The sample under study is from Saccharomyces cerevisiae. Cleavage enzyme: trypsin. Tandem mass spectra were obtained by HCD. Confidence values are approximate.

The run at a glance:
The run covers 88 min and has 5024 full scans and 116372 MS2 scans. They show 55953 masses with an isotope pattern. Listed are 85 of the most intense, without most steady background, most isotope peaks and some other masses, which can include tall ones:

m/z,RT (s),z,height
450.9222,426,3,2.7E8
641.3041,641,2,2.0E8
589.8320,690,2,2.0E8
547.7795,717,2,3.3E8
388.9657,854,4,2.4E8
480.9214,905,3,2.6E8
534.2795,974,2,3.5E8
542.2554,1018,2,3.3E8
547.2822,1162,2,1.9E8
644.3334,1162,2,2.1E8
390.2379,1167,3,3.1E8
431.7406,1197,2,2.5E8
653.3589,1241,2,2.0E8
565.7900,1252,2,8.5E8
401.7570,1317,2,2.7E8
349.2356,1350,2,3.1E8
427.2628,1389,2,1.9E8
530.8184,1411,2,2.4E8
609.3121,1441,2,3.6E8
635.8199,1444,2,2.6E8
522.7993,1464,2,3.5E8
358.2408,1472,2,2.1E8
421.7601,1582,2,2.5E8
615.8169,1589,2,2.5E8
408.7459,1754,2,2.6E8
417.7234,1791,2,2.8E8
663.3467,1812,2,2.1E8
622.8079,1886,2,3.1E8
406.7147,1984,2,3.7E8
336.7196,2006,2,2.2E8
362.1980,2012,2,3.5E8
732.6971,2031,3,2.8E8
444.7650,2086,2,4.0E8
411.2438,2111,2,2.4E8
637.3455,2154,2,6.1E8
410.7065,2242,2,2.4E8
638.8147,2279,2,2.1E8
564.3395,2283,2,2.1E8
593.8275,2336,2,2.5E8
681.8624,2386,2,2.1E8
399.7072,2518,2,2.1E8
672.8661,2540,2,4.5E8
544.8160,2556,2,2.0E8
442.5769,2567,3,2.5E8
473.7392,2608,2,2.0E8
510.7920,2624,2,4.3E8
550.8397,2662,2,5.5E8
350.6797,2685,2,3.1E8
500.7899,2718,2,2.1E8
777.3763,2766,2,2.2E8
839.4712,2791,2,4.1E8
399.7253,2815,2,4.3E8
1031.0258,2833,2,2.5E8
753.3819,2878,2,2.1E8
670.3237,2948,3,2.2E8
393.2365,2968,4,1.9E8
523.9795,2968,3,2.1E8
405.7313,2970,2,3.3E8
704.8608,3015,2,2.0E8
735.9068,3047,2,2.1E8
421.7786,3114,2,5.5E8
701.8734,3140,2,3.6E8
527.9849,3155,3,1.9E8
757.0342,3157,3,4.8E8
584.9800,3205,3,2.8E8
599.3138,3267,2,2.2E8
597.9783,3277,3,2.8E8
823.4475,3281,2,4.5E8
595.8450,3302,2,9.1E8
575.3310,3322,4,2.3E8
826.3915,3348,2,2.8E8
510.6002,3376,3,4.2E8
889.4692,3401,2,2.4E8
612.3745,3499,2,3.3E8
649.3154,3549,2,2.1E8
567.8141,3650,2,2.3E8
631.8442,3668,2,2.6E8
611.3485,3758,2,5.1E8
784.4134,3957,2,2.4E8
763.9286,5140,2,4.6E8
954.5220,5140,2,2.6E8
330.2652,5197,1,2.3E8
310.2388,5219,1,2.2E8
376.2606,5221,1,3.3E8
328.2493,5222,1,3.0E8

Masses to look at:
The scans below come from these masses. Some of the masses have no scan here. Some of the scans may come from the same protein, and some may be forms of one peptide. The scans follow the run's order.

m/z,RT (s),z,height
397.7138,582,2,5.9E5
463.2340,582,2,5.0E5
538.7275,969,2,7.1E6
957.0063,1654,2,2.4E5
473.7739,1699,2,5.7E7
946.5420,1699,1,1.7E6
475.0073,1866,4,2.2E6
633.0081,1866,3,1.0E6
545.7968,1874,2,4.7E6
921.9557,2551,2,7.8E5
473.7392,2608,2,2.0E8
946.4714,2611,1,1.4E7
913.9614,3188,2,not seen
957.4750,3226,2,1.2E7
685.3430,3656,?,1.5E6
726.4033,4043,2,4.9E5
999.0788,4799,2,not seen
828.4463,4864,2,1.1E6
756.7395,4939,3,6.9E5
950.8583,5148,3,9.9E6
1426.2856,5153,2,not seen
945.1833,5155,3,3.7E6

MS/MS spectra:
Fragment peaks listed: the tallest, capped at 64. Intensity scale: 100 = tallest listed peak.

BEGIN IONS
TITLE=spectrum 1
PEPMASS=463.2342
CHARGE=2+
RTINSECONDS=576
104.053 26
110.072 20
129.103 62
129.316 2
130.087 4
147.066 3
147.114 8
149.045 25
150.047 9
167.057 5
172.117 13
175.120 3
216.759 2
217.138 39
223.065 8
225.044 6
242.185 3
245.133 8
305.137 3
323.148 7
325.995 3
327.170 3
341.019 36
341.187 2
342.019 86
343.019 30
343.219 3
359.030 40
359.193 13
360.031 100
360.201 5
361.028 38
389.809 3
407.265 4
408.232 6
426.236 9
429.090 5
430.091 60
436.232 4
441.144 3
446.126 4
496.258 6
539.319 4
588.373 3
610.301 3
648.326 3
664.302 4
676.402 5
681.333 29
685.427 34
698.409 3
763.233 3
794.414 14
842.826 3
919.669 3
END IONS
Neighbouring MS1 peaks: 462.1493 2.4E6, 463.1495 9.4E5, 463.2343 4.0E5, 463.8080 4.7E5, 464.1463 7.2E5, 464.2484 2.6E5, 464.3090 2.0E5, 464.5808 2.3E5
Sequence: MLANHPDK
Conf.: 0.95
Other candidates: nothing close
Fragment assignments: 104.05 M immonium; 110.07 H immonium; 129.10 y1-18; 130.09 y1-17; 147.11 y1; 217.14 a2; 245.13 b2; 323.15 ANH internal; 341.19 y3-18; 359.19 y3; 436.23 LANH internal; 496.26 y4; 610.30 y5; 664.30 y6-17; 681.33 y6; 794.41 y7

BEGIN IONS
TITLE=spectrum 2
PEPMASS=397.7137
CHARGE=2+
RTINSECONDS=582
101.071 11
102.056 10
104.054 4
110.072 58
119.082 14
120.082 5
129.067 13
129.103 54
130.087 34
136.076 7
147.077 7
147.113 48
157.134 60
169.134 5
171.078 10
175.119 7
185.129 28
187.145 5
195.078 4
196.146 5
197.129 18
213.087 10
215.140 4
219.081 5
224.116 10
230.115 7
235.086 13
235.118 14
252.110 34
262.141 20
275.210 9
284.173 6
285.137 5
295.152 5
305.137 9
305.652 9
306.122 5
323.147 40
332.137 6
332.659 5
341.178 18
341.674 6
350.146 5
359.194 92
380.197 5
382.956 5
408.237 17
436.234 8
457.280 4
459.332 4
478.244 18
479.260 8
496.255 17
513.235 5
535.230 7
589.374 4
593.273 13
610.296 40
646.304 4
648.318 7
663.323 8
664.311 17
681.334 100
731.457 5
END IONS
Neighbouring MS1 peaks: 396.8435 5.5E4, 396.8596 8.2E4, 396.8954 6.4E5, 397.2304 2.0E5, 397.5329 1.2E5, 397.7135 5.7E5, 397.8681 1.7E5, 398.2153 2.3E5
Against scan 1, this peptide measures about 131.04 Da lighter. The two peak together, so the shorter may have broken off the longer in the ion source. The peaks in common include that scan's y1, y3, y4, y5 and y6.
Sequence: LANHPDK
Conf.: 0.99
Other candidates: nothing close
Fragment assignments: 110.07 H immonium; 129.10 y1-18; 130.09 y1-17; 147.11 y1; 157.13 a2; 185.13 b2; 213.09 PD internal; 224.12 NH-28 internal; 235.12 HP internal; 252.11 NH internal; 262.14 y2; 305.65 y5^2; 323.15 ANH internal; 332.66 y6-17^2; 350.15 HPD internal; 359.19 y3; 408.24 a4; 436.23 b4; 478.24 y4-18; 496.26 y4; 593.27 y5-17; 610.30 y5; 648.32 b6; 663.32 y6-18; 664.31 y6-17; 681.33 y6

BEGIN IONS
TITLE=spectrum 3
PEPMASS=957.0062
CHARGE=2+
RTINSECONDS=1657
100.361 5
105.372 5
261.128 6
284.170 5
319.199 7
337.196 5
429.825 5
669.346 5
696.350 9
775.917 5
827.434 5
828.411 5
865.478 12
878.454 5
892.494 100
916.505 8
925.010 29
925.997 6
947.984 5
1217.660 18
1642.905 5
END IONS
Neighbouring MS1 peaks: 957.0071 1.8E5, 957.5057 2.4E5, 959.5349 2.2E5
Sequence: IM[Oxidation]LANHPDKGGSPFLATK
Conf.: 0.60
Other candidates: nothing close
Fragment assignments: 261.13 b2; 319.20 y3; 669.35 y13-17^2; 696.35 b6; 947.98 parent-18^2; 1217.66 y12

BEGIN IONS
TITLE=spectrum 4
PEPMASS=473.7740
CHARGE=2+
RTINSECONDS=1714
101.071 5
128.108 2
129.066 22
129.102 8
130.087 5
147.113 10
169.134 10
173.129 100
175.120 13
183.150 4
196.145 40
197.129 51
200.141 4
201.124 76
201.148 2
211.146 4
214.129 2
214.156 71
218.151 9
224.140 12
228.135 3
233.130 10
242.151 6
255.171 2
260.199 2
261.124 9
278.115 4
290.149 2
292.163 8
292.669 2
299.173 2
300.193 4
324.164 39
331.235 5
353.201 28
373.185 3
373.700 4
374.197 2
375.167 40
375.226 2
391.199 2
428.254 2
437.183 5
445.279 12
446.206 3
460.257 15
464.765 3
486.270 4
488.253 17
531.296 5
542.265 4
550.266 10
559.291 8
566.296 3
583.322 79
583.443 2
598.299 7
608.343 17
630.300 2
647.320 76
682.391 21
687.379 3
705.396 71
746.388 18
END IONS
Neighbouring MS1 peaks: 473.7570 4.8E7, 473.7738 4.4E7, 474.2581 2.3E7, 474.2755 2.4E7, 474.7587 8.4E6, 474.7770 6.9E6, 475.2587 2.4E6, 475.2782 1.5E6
Sequence: QIPYNIAK
Conf.: 0.99
Other candidates: nothing close
Fragment assignments: 101.07 a1; 129.10 y1-18; 130.09 y1-17; 147.11 y1; 200.14 y2-18; 201.12 y2-17; 214.16 a2; 218.15 y2; 224.14 b2-18; 242.15 b2; 299.17 NIA internal; 331.24 y3; 353.20 y6^2; 375.17 PYN internal; 391.20 YNI internal; 428.25 y4-17; 445.28 y4; 464.77 parent-18^2; 488.25 IPYN internal; 559.29 PYNIA internal; 598.30 b5-18; 608.34 y5; 705.40 y6

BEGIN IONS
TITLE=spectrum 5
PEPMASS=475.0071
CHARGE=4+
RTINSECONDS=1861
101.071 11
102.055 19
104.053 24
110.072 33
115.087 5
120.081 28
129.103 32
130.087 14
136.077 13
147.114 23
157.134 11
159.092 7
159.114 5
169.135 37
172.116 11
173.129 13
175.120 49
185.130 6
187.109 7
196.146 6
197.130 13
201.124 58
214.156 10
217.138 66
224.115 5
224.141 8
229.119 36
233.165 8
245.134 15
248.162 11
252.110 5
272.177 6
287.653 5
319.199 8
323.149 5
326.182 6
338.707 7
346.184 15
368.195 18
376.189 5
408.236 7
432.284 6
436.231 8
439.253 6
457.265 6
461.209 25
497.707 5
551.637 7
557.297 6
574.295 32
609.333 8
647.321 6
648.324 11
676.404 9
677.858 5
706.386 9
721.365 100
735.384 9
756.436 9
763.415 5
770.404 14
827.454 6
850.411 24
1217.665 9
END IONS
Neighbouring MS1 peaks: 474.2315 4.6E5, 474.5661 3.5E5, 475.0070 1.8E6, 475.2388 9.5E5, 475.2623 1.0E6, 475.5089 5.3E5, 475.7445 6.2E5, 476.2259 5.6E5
Sequence: IMLANHPDKGGSPFLATK
Conf.: 0.99
Other candidates: nothing close
Fragment assignments: 104.05 M immonium; 110.07 H immonium; 120.08 F immonium; 129.10 y1-18; 130.09 y1-17; 147.11 y1; 217.14 a2; 245.13 b2; 248.16 y2; 319.20 y3; 323.15 ANH internal; 338.71 y6^2; 432.28 y4; 436.23 LANH internal; 551.64 y16^3; 609.33 y12^2; 676.40 y6; 677.86 y13^2; 770.40 y15^2; 1217.67 y12

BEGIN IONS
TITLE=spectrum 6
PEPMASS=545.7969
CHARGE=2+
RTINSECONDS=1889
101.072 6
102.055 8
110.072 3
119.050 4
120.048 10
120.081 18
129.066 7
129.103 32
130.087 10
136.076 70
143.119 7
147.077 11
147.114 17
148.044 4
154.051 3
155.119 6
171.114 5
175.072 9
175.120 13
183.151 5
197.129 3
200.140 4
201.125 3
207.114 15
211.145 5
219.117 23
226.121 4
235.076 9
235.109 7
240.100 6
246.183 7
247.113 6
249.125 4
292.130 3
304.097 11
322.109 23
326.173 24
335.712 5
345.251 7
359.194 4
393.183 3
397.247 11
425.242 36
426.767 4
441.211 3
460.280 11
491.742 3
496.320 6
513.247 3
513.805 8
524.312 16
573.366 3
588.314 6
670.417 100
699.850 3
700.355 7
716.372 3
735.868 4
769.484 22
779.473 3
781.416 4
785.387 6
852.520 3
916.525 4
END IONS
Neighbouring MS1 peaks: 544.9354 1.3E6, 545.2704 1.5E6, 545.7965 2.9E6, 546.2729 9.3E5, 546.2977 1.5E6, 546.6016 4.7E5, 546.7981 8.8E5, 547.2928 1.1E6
Sequence: SSM[Oxidation]VPIDVVK
Conf.: 0.99
Other candidates: nothing close
Fragment assignments: 129.10 y1-18; 130.09 y1-17; 147.08 a2; 147.11 y1; 175.07 b2; 246.18 y2; 304.10 b3-18; 322.11 b3; 326.17 PID internal; 335.71 y6^2; 345.25 y3; 425.24 VPID internal; 460.28 y4; 524.31 PIDVV internal; 573.37 y5; 670.42 y6; 769.48 y7; 781.42 b8-64; 852.52 y8-64; 916.53 y8

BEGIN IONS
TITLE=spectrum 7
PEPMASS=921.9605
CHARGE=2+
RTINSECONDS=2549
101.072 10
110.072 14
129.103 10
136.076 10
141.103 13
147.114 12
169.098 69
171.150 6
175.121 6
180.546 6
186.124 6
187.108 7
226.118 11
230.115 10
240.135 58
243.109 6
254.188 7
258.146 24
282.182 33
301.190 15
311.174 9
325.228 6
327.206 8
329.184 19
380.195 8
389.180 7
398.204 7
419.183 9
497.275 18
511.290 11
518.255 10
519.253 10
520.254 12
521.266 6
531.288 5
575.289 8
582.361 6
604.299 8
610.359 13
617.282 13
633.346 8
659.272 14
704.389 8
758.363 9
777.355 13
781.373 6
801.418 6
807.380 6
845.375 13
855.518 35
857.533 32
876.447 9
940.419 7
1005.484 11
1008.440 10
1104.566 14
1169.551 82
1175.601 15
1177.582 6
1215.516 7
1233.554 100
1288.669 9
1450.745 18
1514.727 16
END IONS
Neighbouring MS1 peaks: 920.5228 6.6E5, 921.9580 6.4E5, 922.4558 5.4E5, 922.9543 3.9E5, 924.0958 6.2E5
Sequence: VSAAPAIPQYSVSDYM[Oxidation]K
Conf.: 0.99
Other candidates: nothing close
Fragment assignments: 101.07 Q immonium; 129.10 y1-18; 136.08 Y immonium; 147.11 y1; 169.10 b2-18; 187.11 b2; 226.12 PQ internal; 230.12 SAA internal; 240.14 b3-18; 258.15 b3; 282.18 PAI internal; 301.19 a4; 311.17 b4-18; 329.18 b4; 497.28 b6; 575.29 PQYSV internal; 582.36 a7; 610.36 b7; 617.28 y10^2; 659.27 y5; 781.37 y7-64; 845.38 y7; 1008.44 y8; 1169.55 y10-64; 1233.55 y10; 1514.73 y13

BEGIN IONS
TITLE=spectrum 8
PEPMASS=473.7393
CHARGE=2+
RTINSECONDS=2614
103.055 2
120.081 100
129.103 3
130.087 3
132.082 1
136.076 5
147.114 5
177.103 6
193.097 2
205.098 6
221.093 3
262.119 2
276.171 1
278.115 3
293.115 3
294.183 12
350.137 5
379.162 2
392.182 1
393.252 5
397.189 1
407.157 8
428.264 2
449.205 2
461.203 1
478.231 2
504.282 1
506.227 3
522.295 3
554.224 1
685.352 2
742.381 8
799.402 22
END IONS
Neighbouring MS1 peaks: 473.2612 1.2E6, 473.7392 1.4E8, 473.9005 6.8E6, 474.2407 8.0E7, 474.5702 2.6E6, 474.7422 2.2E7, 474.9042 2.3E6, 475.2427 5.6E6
Sequence: FGGYEVFK
Conf.: 0.99
Other candidates: nothing close
Fragment assignments: 120.08 F immonium; 129.10 y1-18; 130.09 y1-17; 136.08 Y immonium; 147.11 y1; 177.10 a2; 193.10 GY-28 internal; 205.10 b2; 221.09 GY internal; 262.12 b3; 276.17 y2-18; 278.12 GGY internal; 293.12 YE internal; 294.18 y2; 350.14 GYE internal; 392.18 YEV internal; 393.25 y3; 407.16 GGYE internal; 449.21 GYEV internal; 504.28 y4-18; 522.30 y4; 554.22 b5; 685.35 y5; 742.38 y6; 799.40 y7

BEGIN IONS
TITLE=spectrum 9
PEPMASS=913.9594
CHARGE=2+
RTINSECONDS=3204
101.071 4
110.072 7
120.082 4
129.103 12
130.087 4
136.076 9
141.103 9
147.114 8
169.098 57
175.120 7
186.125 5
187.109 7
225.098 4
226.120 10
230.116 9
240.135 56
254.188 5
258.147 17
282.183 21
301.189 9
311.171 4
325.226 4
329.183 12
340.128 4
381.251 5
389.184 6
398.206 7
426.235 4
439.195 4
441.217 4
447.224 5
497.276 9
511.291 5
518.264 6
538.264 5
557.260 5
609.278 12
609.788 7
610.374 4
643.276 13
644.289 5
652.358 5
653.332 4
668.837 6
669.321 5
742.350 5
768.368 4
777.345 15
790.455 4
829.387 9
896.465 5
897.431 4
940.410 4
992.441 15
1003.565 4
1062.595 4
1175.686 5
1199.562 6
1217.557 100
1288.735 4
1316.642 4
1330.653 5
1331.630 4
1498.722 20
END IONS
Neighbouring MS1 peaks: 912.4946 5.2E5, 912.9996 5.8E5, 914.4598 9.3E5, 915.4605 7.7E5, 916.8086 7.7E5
Compared with scan 7, this peptide measures about 16.00 Da lighter. Recurring here: scan 7's b2, b3, b4, b6 and y1. Moved by the same mass, divided by the ion's charge: scan 7's y5 to 643.28, y7 to 829.39, y8 to 992.44, y10 to 1217.56, y10^2 to 609.28.
Sequence: VSAAPAIPQYSVSDYMK
Conf.: 0.99
Other candidates: nothing close
Fragment assignments: 101.07 Q immonium; 129.10 y1-18; 130.09 y1-17; 136.08 Y immonium; 147.11 y1; 169.10 b2-18; 187.11 b2; 226.12 PQ internal; 230.12 SAA internal; 240.14 b3-18; 258.15 b3; 282.18 PAI internal; 301.19 a4; 311.17 b4-18; 329.18 b4; 389.18 PQY internal; 426.24 b5; 441.22 y3; 497.28 b6; 609.28 y10^2; 643.28 y5; 742.35 y6; 829.39 y7; 992.44 y8; 1199.56 y10-18; 1217.56 y10; 1330.65 y11; 1498.72 y13

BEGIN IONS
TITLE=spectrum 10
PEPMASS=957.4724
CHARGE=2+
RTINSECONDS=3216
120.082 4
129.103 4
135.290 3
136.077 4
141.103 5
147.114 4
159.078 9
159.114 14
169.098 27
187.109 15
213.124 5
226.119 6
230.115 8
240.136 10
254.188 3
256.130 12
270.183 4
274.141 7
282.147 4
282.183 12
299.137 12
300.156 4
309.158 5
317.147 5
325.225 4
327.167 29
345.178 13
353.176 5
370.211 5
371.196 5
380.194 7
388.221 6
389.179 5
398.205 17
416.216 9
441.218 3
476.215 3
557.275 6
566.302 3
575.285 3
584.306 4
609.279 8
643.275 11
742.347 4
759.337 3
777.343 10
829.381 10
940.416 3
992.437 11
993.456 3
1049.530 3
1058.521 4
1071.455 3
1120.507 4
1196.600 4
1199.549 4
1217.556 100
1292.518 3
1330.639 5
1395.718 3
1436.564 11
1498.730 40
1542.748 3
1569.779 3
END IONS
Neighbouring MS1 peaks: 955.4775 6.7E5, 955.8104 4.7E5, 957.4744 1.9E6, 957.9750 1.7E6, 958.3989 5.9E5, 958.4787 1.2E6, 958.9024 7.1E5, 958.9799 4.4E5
Against scan 9, the neutral mass is about 87.03 Da heavier. Shared peaks include scan 9's y5, y6, y7, y8, y10, y10^2, y11 and y13. Moved by the same mass: that scan's b2 to 274.14 (b3 here), b3 to 345.18 (b4 here), b4 to 416.22 (b5 here), b6 to 584.31 (b7 here).
Sequence: SVSAAPAIPQYSVSDYMK
Conf.: 0.99
Other candidates: nothing close
Fragment assignments: 129.10 y1-18; 136.08 Y immonium; 147.11 y1; 159.08 SA internal; 159.11 a2; 169.10 b2-18; 187.11 b2; 226.12 PQ internal; 230.12 SAA internal; 240.14 AAP internal; 256.13 b3-18; 274.14 b3; 282.18 PAI internal; 327.17 b4-18; 345.18 b4; 388.22 a5; 398.21 b5-18; 416.22 b5; 441.22 y3; 476.22 PQYS internal; 575.29 PQYSV internal; 584.31 b7; 609.28 y10^2; 643.28 y5; 742.35 y6; 829.38 y7; 992.44 y8; 1120.51 y9; 1199.55 y10-18; 1217.56 y10; 1330.64 y11; 1498.73 y13; 1569.78 y14

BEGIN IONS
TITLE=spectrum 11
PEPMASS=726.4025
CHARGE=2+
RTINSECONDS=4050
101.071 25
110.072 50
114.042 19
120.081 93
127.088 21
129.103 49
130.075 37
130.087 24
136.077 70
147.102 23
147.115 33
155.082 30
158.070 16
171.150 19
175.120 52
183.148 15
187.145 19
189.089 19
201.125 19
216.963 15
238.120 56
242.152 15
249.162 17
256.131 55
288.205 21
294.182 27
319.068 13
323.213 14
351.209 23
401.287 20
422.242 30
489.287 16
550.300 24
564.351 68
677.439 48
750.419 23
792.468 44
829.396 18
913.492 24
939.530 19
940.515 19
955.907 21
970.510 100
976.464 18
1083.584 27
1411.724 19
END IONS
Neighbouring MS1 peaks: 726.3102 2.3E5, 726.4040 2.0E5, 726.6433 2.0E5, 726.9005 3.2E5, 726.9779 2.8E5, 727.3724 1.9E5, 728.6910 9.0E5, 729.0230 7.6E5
Sequence: GPTLLGYSIQGAFK
Conf.: 0.99
Other candidates: nothing close
Fragment assignments: 101.07 Q immonium; 120.08 F immonium; 127.09 a2; 129.10 y1-18; 130.09 y1-17; 136.08 Y immonium; 147.12 y1; 155.08 b2; 201.13 SI internal; 238.12 b3-18; 242.15 IQ internal; 256.13 b3; 294.18 y2; 351.21 b4-18; 422.24 y4; 550.30 y5; 750.42 y7; 913.49 y8; 970.51 y9; 1083.58 y10

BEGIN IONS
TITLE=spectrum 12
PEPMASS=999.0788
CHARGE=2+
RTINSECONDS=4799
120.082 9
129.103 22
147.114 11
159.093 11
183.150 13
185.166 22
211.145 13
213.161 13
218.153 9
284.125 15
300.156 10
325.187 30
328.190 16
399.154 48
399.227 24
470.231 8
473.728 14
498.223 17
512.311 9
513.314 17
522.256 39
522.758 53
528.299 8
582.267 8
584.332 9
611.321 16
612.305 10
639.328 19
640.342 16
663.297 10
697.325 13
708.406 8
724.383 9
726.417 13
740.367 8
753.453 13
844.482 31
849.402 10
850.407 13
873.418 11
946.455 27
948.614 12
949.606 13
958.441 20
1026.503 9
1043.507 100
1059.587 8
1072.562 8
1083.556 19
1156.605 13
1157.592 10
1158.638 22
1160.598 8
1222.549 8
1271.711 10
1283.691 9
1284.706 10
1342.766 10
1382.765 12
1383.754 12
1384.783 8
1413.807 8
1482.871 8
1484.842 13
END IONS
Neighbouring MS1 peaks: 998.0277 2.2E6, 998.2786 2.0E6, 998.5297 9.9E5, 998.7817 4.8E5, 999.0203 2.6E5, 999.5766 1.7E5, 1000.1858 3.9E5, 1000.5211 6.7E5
Sequence: GLTAGLAAAIVSQPADTLLSK
Conf.: 0.90
Other candidates: nothing close
Fragment assignments: 129.10 y1-18; 147.11 y1; 325.19 b4-18; 513.31 b6; 584.33 b7; 708.41 b9-18; 726.42 b9; 844.48 y8; 1059.59 y10; 1158.64 y11; 1271.71 y12; 1342.77 y13; 1413.81 y14; 1484.84 y15

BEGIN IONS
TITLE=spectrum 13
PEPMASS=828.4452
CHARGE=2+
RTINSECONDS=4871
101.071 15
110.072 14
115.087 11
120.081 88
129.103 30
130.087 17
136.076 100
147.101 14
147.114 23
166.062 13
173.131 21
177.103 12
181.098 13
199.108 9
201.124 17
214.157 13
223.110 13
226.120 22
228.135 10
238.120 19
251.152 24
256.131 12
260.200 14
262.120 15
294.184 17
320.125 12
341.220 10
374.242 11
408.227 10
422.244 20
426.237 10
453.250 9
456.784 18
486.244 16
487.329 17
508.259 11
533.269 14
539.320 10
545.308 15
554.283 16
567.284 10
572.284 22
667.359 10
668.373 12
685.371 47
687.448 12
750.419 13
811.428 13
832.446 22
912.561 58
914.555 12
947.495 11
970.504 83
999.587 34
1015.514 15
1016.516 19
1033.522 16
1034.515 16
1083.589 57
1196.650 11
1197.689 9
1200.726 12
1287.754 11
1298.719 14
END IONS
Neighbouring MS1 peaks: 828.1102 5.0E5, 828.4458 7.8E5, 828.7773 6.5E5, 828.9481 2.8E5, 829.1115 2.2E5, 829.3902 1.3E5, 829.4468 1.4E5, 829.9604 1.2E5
Relative to scan 11, the neutral mass is about 204.09 Da heavier. Recurring here: scan 11's y1, y2, y4, y7, y9 and y10.
Sequence: GFGPTLLGYSIQGAFK
Conf.: 0.99
Other candidates: nothing close
Fragment assignments: 101.07 Q immonium; 120.08 F immonium; 129.10 y1-18; 130.09 y1-17; 136.08 Y immonium; 147.11 y1; 177.10 a2; 238.12 GPT-18 internal; 256.13 GPT internal; 262.12 b3; 294.18 y2; 422.24 y4; 533.27 y5-17; 668.37 b7-18; 750.42 y7; 970.50 y9; 1083.59 y10

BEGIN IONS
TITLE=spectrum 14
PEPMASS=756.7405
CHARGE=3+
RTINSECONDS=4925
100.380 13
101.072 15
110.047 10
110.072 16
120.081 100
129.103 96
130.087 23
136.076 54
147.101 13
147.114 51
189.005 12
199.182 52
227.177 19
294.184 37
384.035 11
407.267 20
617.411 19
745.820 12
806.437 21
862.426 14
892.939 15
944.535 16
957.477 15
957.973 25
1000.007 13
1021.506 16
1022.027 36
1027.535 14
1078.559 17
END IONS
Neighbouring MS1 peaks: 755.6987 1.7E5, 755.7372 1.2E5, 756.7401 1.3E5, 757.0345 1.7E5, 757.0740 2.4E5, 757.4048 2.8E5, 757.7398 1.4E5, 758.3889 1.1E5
Sequence: ILKEEGIGSFYSGFTPILFK + a sodium ion in place of a proton (+21.982 Da) (site open)
Conf.: 0.40
Other candidates: nothing close
Fragment assignments: 120.08 F immonium; 129.10 y1-18; 130.09 y1-17; 136.08 Y immonium; 147.11 y1; 199.18 a2; 227.18 b2; 294.18 y2; 407.27 y3; 617.41 y5; 892.94 y16^2; 957.48 y17^2; 957.97 y17^2+i; 1021.51 y18^2; 1078.56 b10-18

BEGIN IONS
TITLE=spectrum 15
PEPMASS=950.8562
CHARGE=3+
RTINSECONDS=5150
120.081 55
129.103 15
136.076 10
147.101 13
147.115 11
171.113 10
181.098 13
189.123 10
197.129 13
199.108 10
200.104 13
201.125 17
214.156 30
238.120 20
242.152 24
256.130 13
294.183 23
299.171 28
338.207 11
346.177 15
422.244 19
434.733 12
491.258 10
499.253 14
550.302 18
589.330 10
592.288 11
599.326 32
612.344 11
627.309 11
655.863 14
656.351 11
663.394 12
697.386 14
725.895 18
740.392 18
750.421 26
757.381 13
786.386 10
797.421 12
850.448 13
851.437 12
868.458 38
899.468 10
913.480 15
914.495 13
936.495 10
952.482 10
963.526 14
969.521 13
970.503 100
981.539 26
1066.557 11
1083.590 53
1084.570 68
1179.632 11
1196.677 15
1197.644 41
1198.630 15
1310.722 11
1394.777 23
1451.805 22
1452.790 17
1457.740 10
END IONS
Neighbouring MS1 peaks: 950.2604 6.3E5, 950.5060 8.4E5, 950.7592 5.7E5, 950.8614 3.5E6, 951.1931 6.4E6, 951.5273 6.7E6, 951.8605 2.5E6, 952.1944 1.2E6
Relative to scan 13, the neutral mass is about 1194.67 Da heavier. The peaks in common include scan 13's y1, y2, y4, y7, y9 and y10.
Sequence: QIIAGEGAGALLTGFGPTLLGYSIQGAFK
Conf.: 0.99
Other candidates: nothing close
Fragment assignments: 120.08 F immonium; 129.10 y1-18; 136.08 Y immonium; 147.12 y1; 171.11 LG internal; 181.10 PT-18 internal; 199.11 PT internal; 200.10 AGA internal; 201.13 SI internal; 214.16 a2; 238.12 GPT-18 internal; 242.15 b2; 256.13 GPT internal; 294.18 y2; 299.17 IQG internal; 338.21 b3-17; 422.24 y4; 550.30 y5; 612.34 b6; 663.39 y6; 740.39 b8; 750.42 y7; 797.42 b9; 850.45 b10-18; 851.44 b10-17; 868.46 b10; 913.48 y8; 952.48 y9-18; 963.53 b11-18; 970.50 y9; 981.54 b11; 1066.56 y10-17; 1083.59 y10; 1196.68 y11; 1394.78 y13; 1451.81 y14

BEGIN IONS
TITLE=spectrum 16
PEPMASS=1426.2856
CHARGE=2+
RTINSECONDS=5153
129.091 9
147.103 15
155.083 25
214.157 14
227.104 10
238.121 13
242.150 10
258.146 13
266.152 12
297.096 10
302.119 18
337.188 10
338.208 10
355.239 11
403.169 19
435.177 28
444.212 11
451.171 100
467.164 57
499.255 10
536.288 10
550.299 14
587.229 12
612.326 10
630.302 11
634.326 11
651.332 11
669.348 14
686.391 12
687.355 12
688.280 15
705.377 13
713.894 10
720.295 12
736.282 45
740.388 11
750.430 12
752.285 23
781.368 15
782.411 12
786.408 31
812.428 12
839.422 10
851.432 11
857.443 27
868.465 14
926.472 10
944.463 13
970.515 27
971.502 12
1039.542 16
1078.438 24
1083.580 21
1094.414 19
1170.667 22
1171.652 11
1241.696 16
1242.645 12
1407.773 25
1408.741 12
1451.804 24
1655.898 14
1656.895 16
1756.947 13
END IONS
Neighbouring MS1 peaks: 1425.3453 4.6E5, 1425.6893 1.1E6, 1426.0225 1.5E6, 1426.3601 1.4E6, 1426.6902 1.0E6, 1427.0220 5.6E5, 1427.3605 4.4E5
Sequence: QIIAGEGAGALLTGFGPTLLGYSIQGAFK isolated at M+1
Conf.: 0.90
Other candidates: nothing close
Fragment assignments: 214.16 a2; 242.15 b2; 338.21 b3-17; 355.24 b3; 550.30 y5; 612.33 b6; 669.35 b7; 740.39 b8; 750.43 y7; 851.43 b10-17; 868.47 b10; 970.52 y9; 1083.58 y10; 1451.80 y14; 1655.90 y16; 1656.90 y16+i; 1756.95 y17

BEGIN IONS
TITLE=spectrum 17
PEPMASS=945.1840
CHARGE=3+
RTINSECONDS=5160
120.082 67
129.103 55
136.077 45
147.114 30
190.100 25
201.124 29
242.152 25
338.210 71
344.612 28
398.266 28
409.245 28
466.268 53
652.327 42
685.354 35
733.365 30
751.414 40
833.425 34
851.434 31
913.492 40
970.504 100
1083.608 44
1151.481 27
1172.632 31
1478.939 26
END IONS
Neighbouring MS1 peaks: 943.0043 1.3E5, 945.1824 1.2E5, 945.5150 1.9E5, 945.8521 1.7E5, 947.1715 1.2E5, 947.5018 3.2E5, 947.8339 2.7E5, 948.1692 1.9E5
Sequence: no peptide assigned

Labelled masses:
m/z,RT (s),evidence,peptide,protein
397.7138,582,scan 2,LANHPDK,PAM18
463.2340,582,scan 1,MLANHPDK,PAM18
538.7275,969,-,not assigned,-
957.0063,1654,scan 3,IM[Oxidation]LANHPDKGGSPFLATK (uncertain),"PAM18, if the peptide is right"
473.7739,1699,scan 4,QIPYNIAK,MIR1
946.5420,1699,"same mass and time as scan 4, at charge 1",QIPYNIAK,MIR1
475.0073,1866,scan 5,IMLANHPDKGGSPFLATK,PAM18
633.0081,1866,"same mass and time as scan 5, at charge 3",IMLANHPDKGGSPFLATK,PAM18
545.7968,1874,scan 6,SSM[Oxidation]VPIDVVK,MIR1
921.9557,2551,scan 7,VSAAPAIPQYSVSDYM[Oxidation]K,MIR1
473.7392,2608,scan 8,FGGYEVFK,MIR1
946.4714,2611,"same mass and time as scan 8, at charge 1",FGGYEVFK,MIR1
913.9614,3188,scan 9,VSAAPAIPQYSVSDYMK,MIR1
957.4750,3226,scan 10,SVSAAPAIPQYSVSDYMK,MIR1
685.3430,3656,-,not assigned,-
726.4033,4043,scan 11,GPTLLGYSIQGAFK,MIR1
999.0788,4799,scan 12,GLTAGLAAAIVSQPADTLLSK,MIR1
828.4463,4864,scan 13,GFGPTLLGYSIQGAFK,MIR1
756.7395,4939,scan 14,"ILKEEGIGSFYSGFTPILFK and a sodium ion in place of a proton (+21.982 Da), position not fixed by the fragments (only a guess)","MIR1, if the peptide is right"
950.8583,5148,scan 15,QIIAGEGAGALLTGFGPTLLGYSIQGAFK,MIR1
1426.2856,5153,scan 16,QIIAGEGAGALLTGFGPTLLGYSIQGAFK isolated at M+1,MIR1
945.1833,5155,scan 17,not assigned,-

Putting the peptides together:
- Scans 1, 2 and 5: 3 peptides of Mitochondrial import inner membrane translocase subunit TIM14 (PAM18, Q07914). These scans cover residues 136-153 of its 168 residues. Scan 3 may belong here too.
- Scans 4, 6, 7, 8, 9, 10, 11, 12, 13, 15 and 16: 9 peptides of Mitochondrial phosphate carrier protein (MIR1, P23641). These scans cover residues 2-19, 33-42, 62-98, 180-187 and 221-241 of its 311 residues. Scan 14 may belong here too.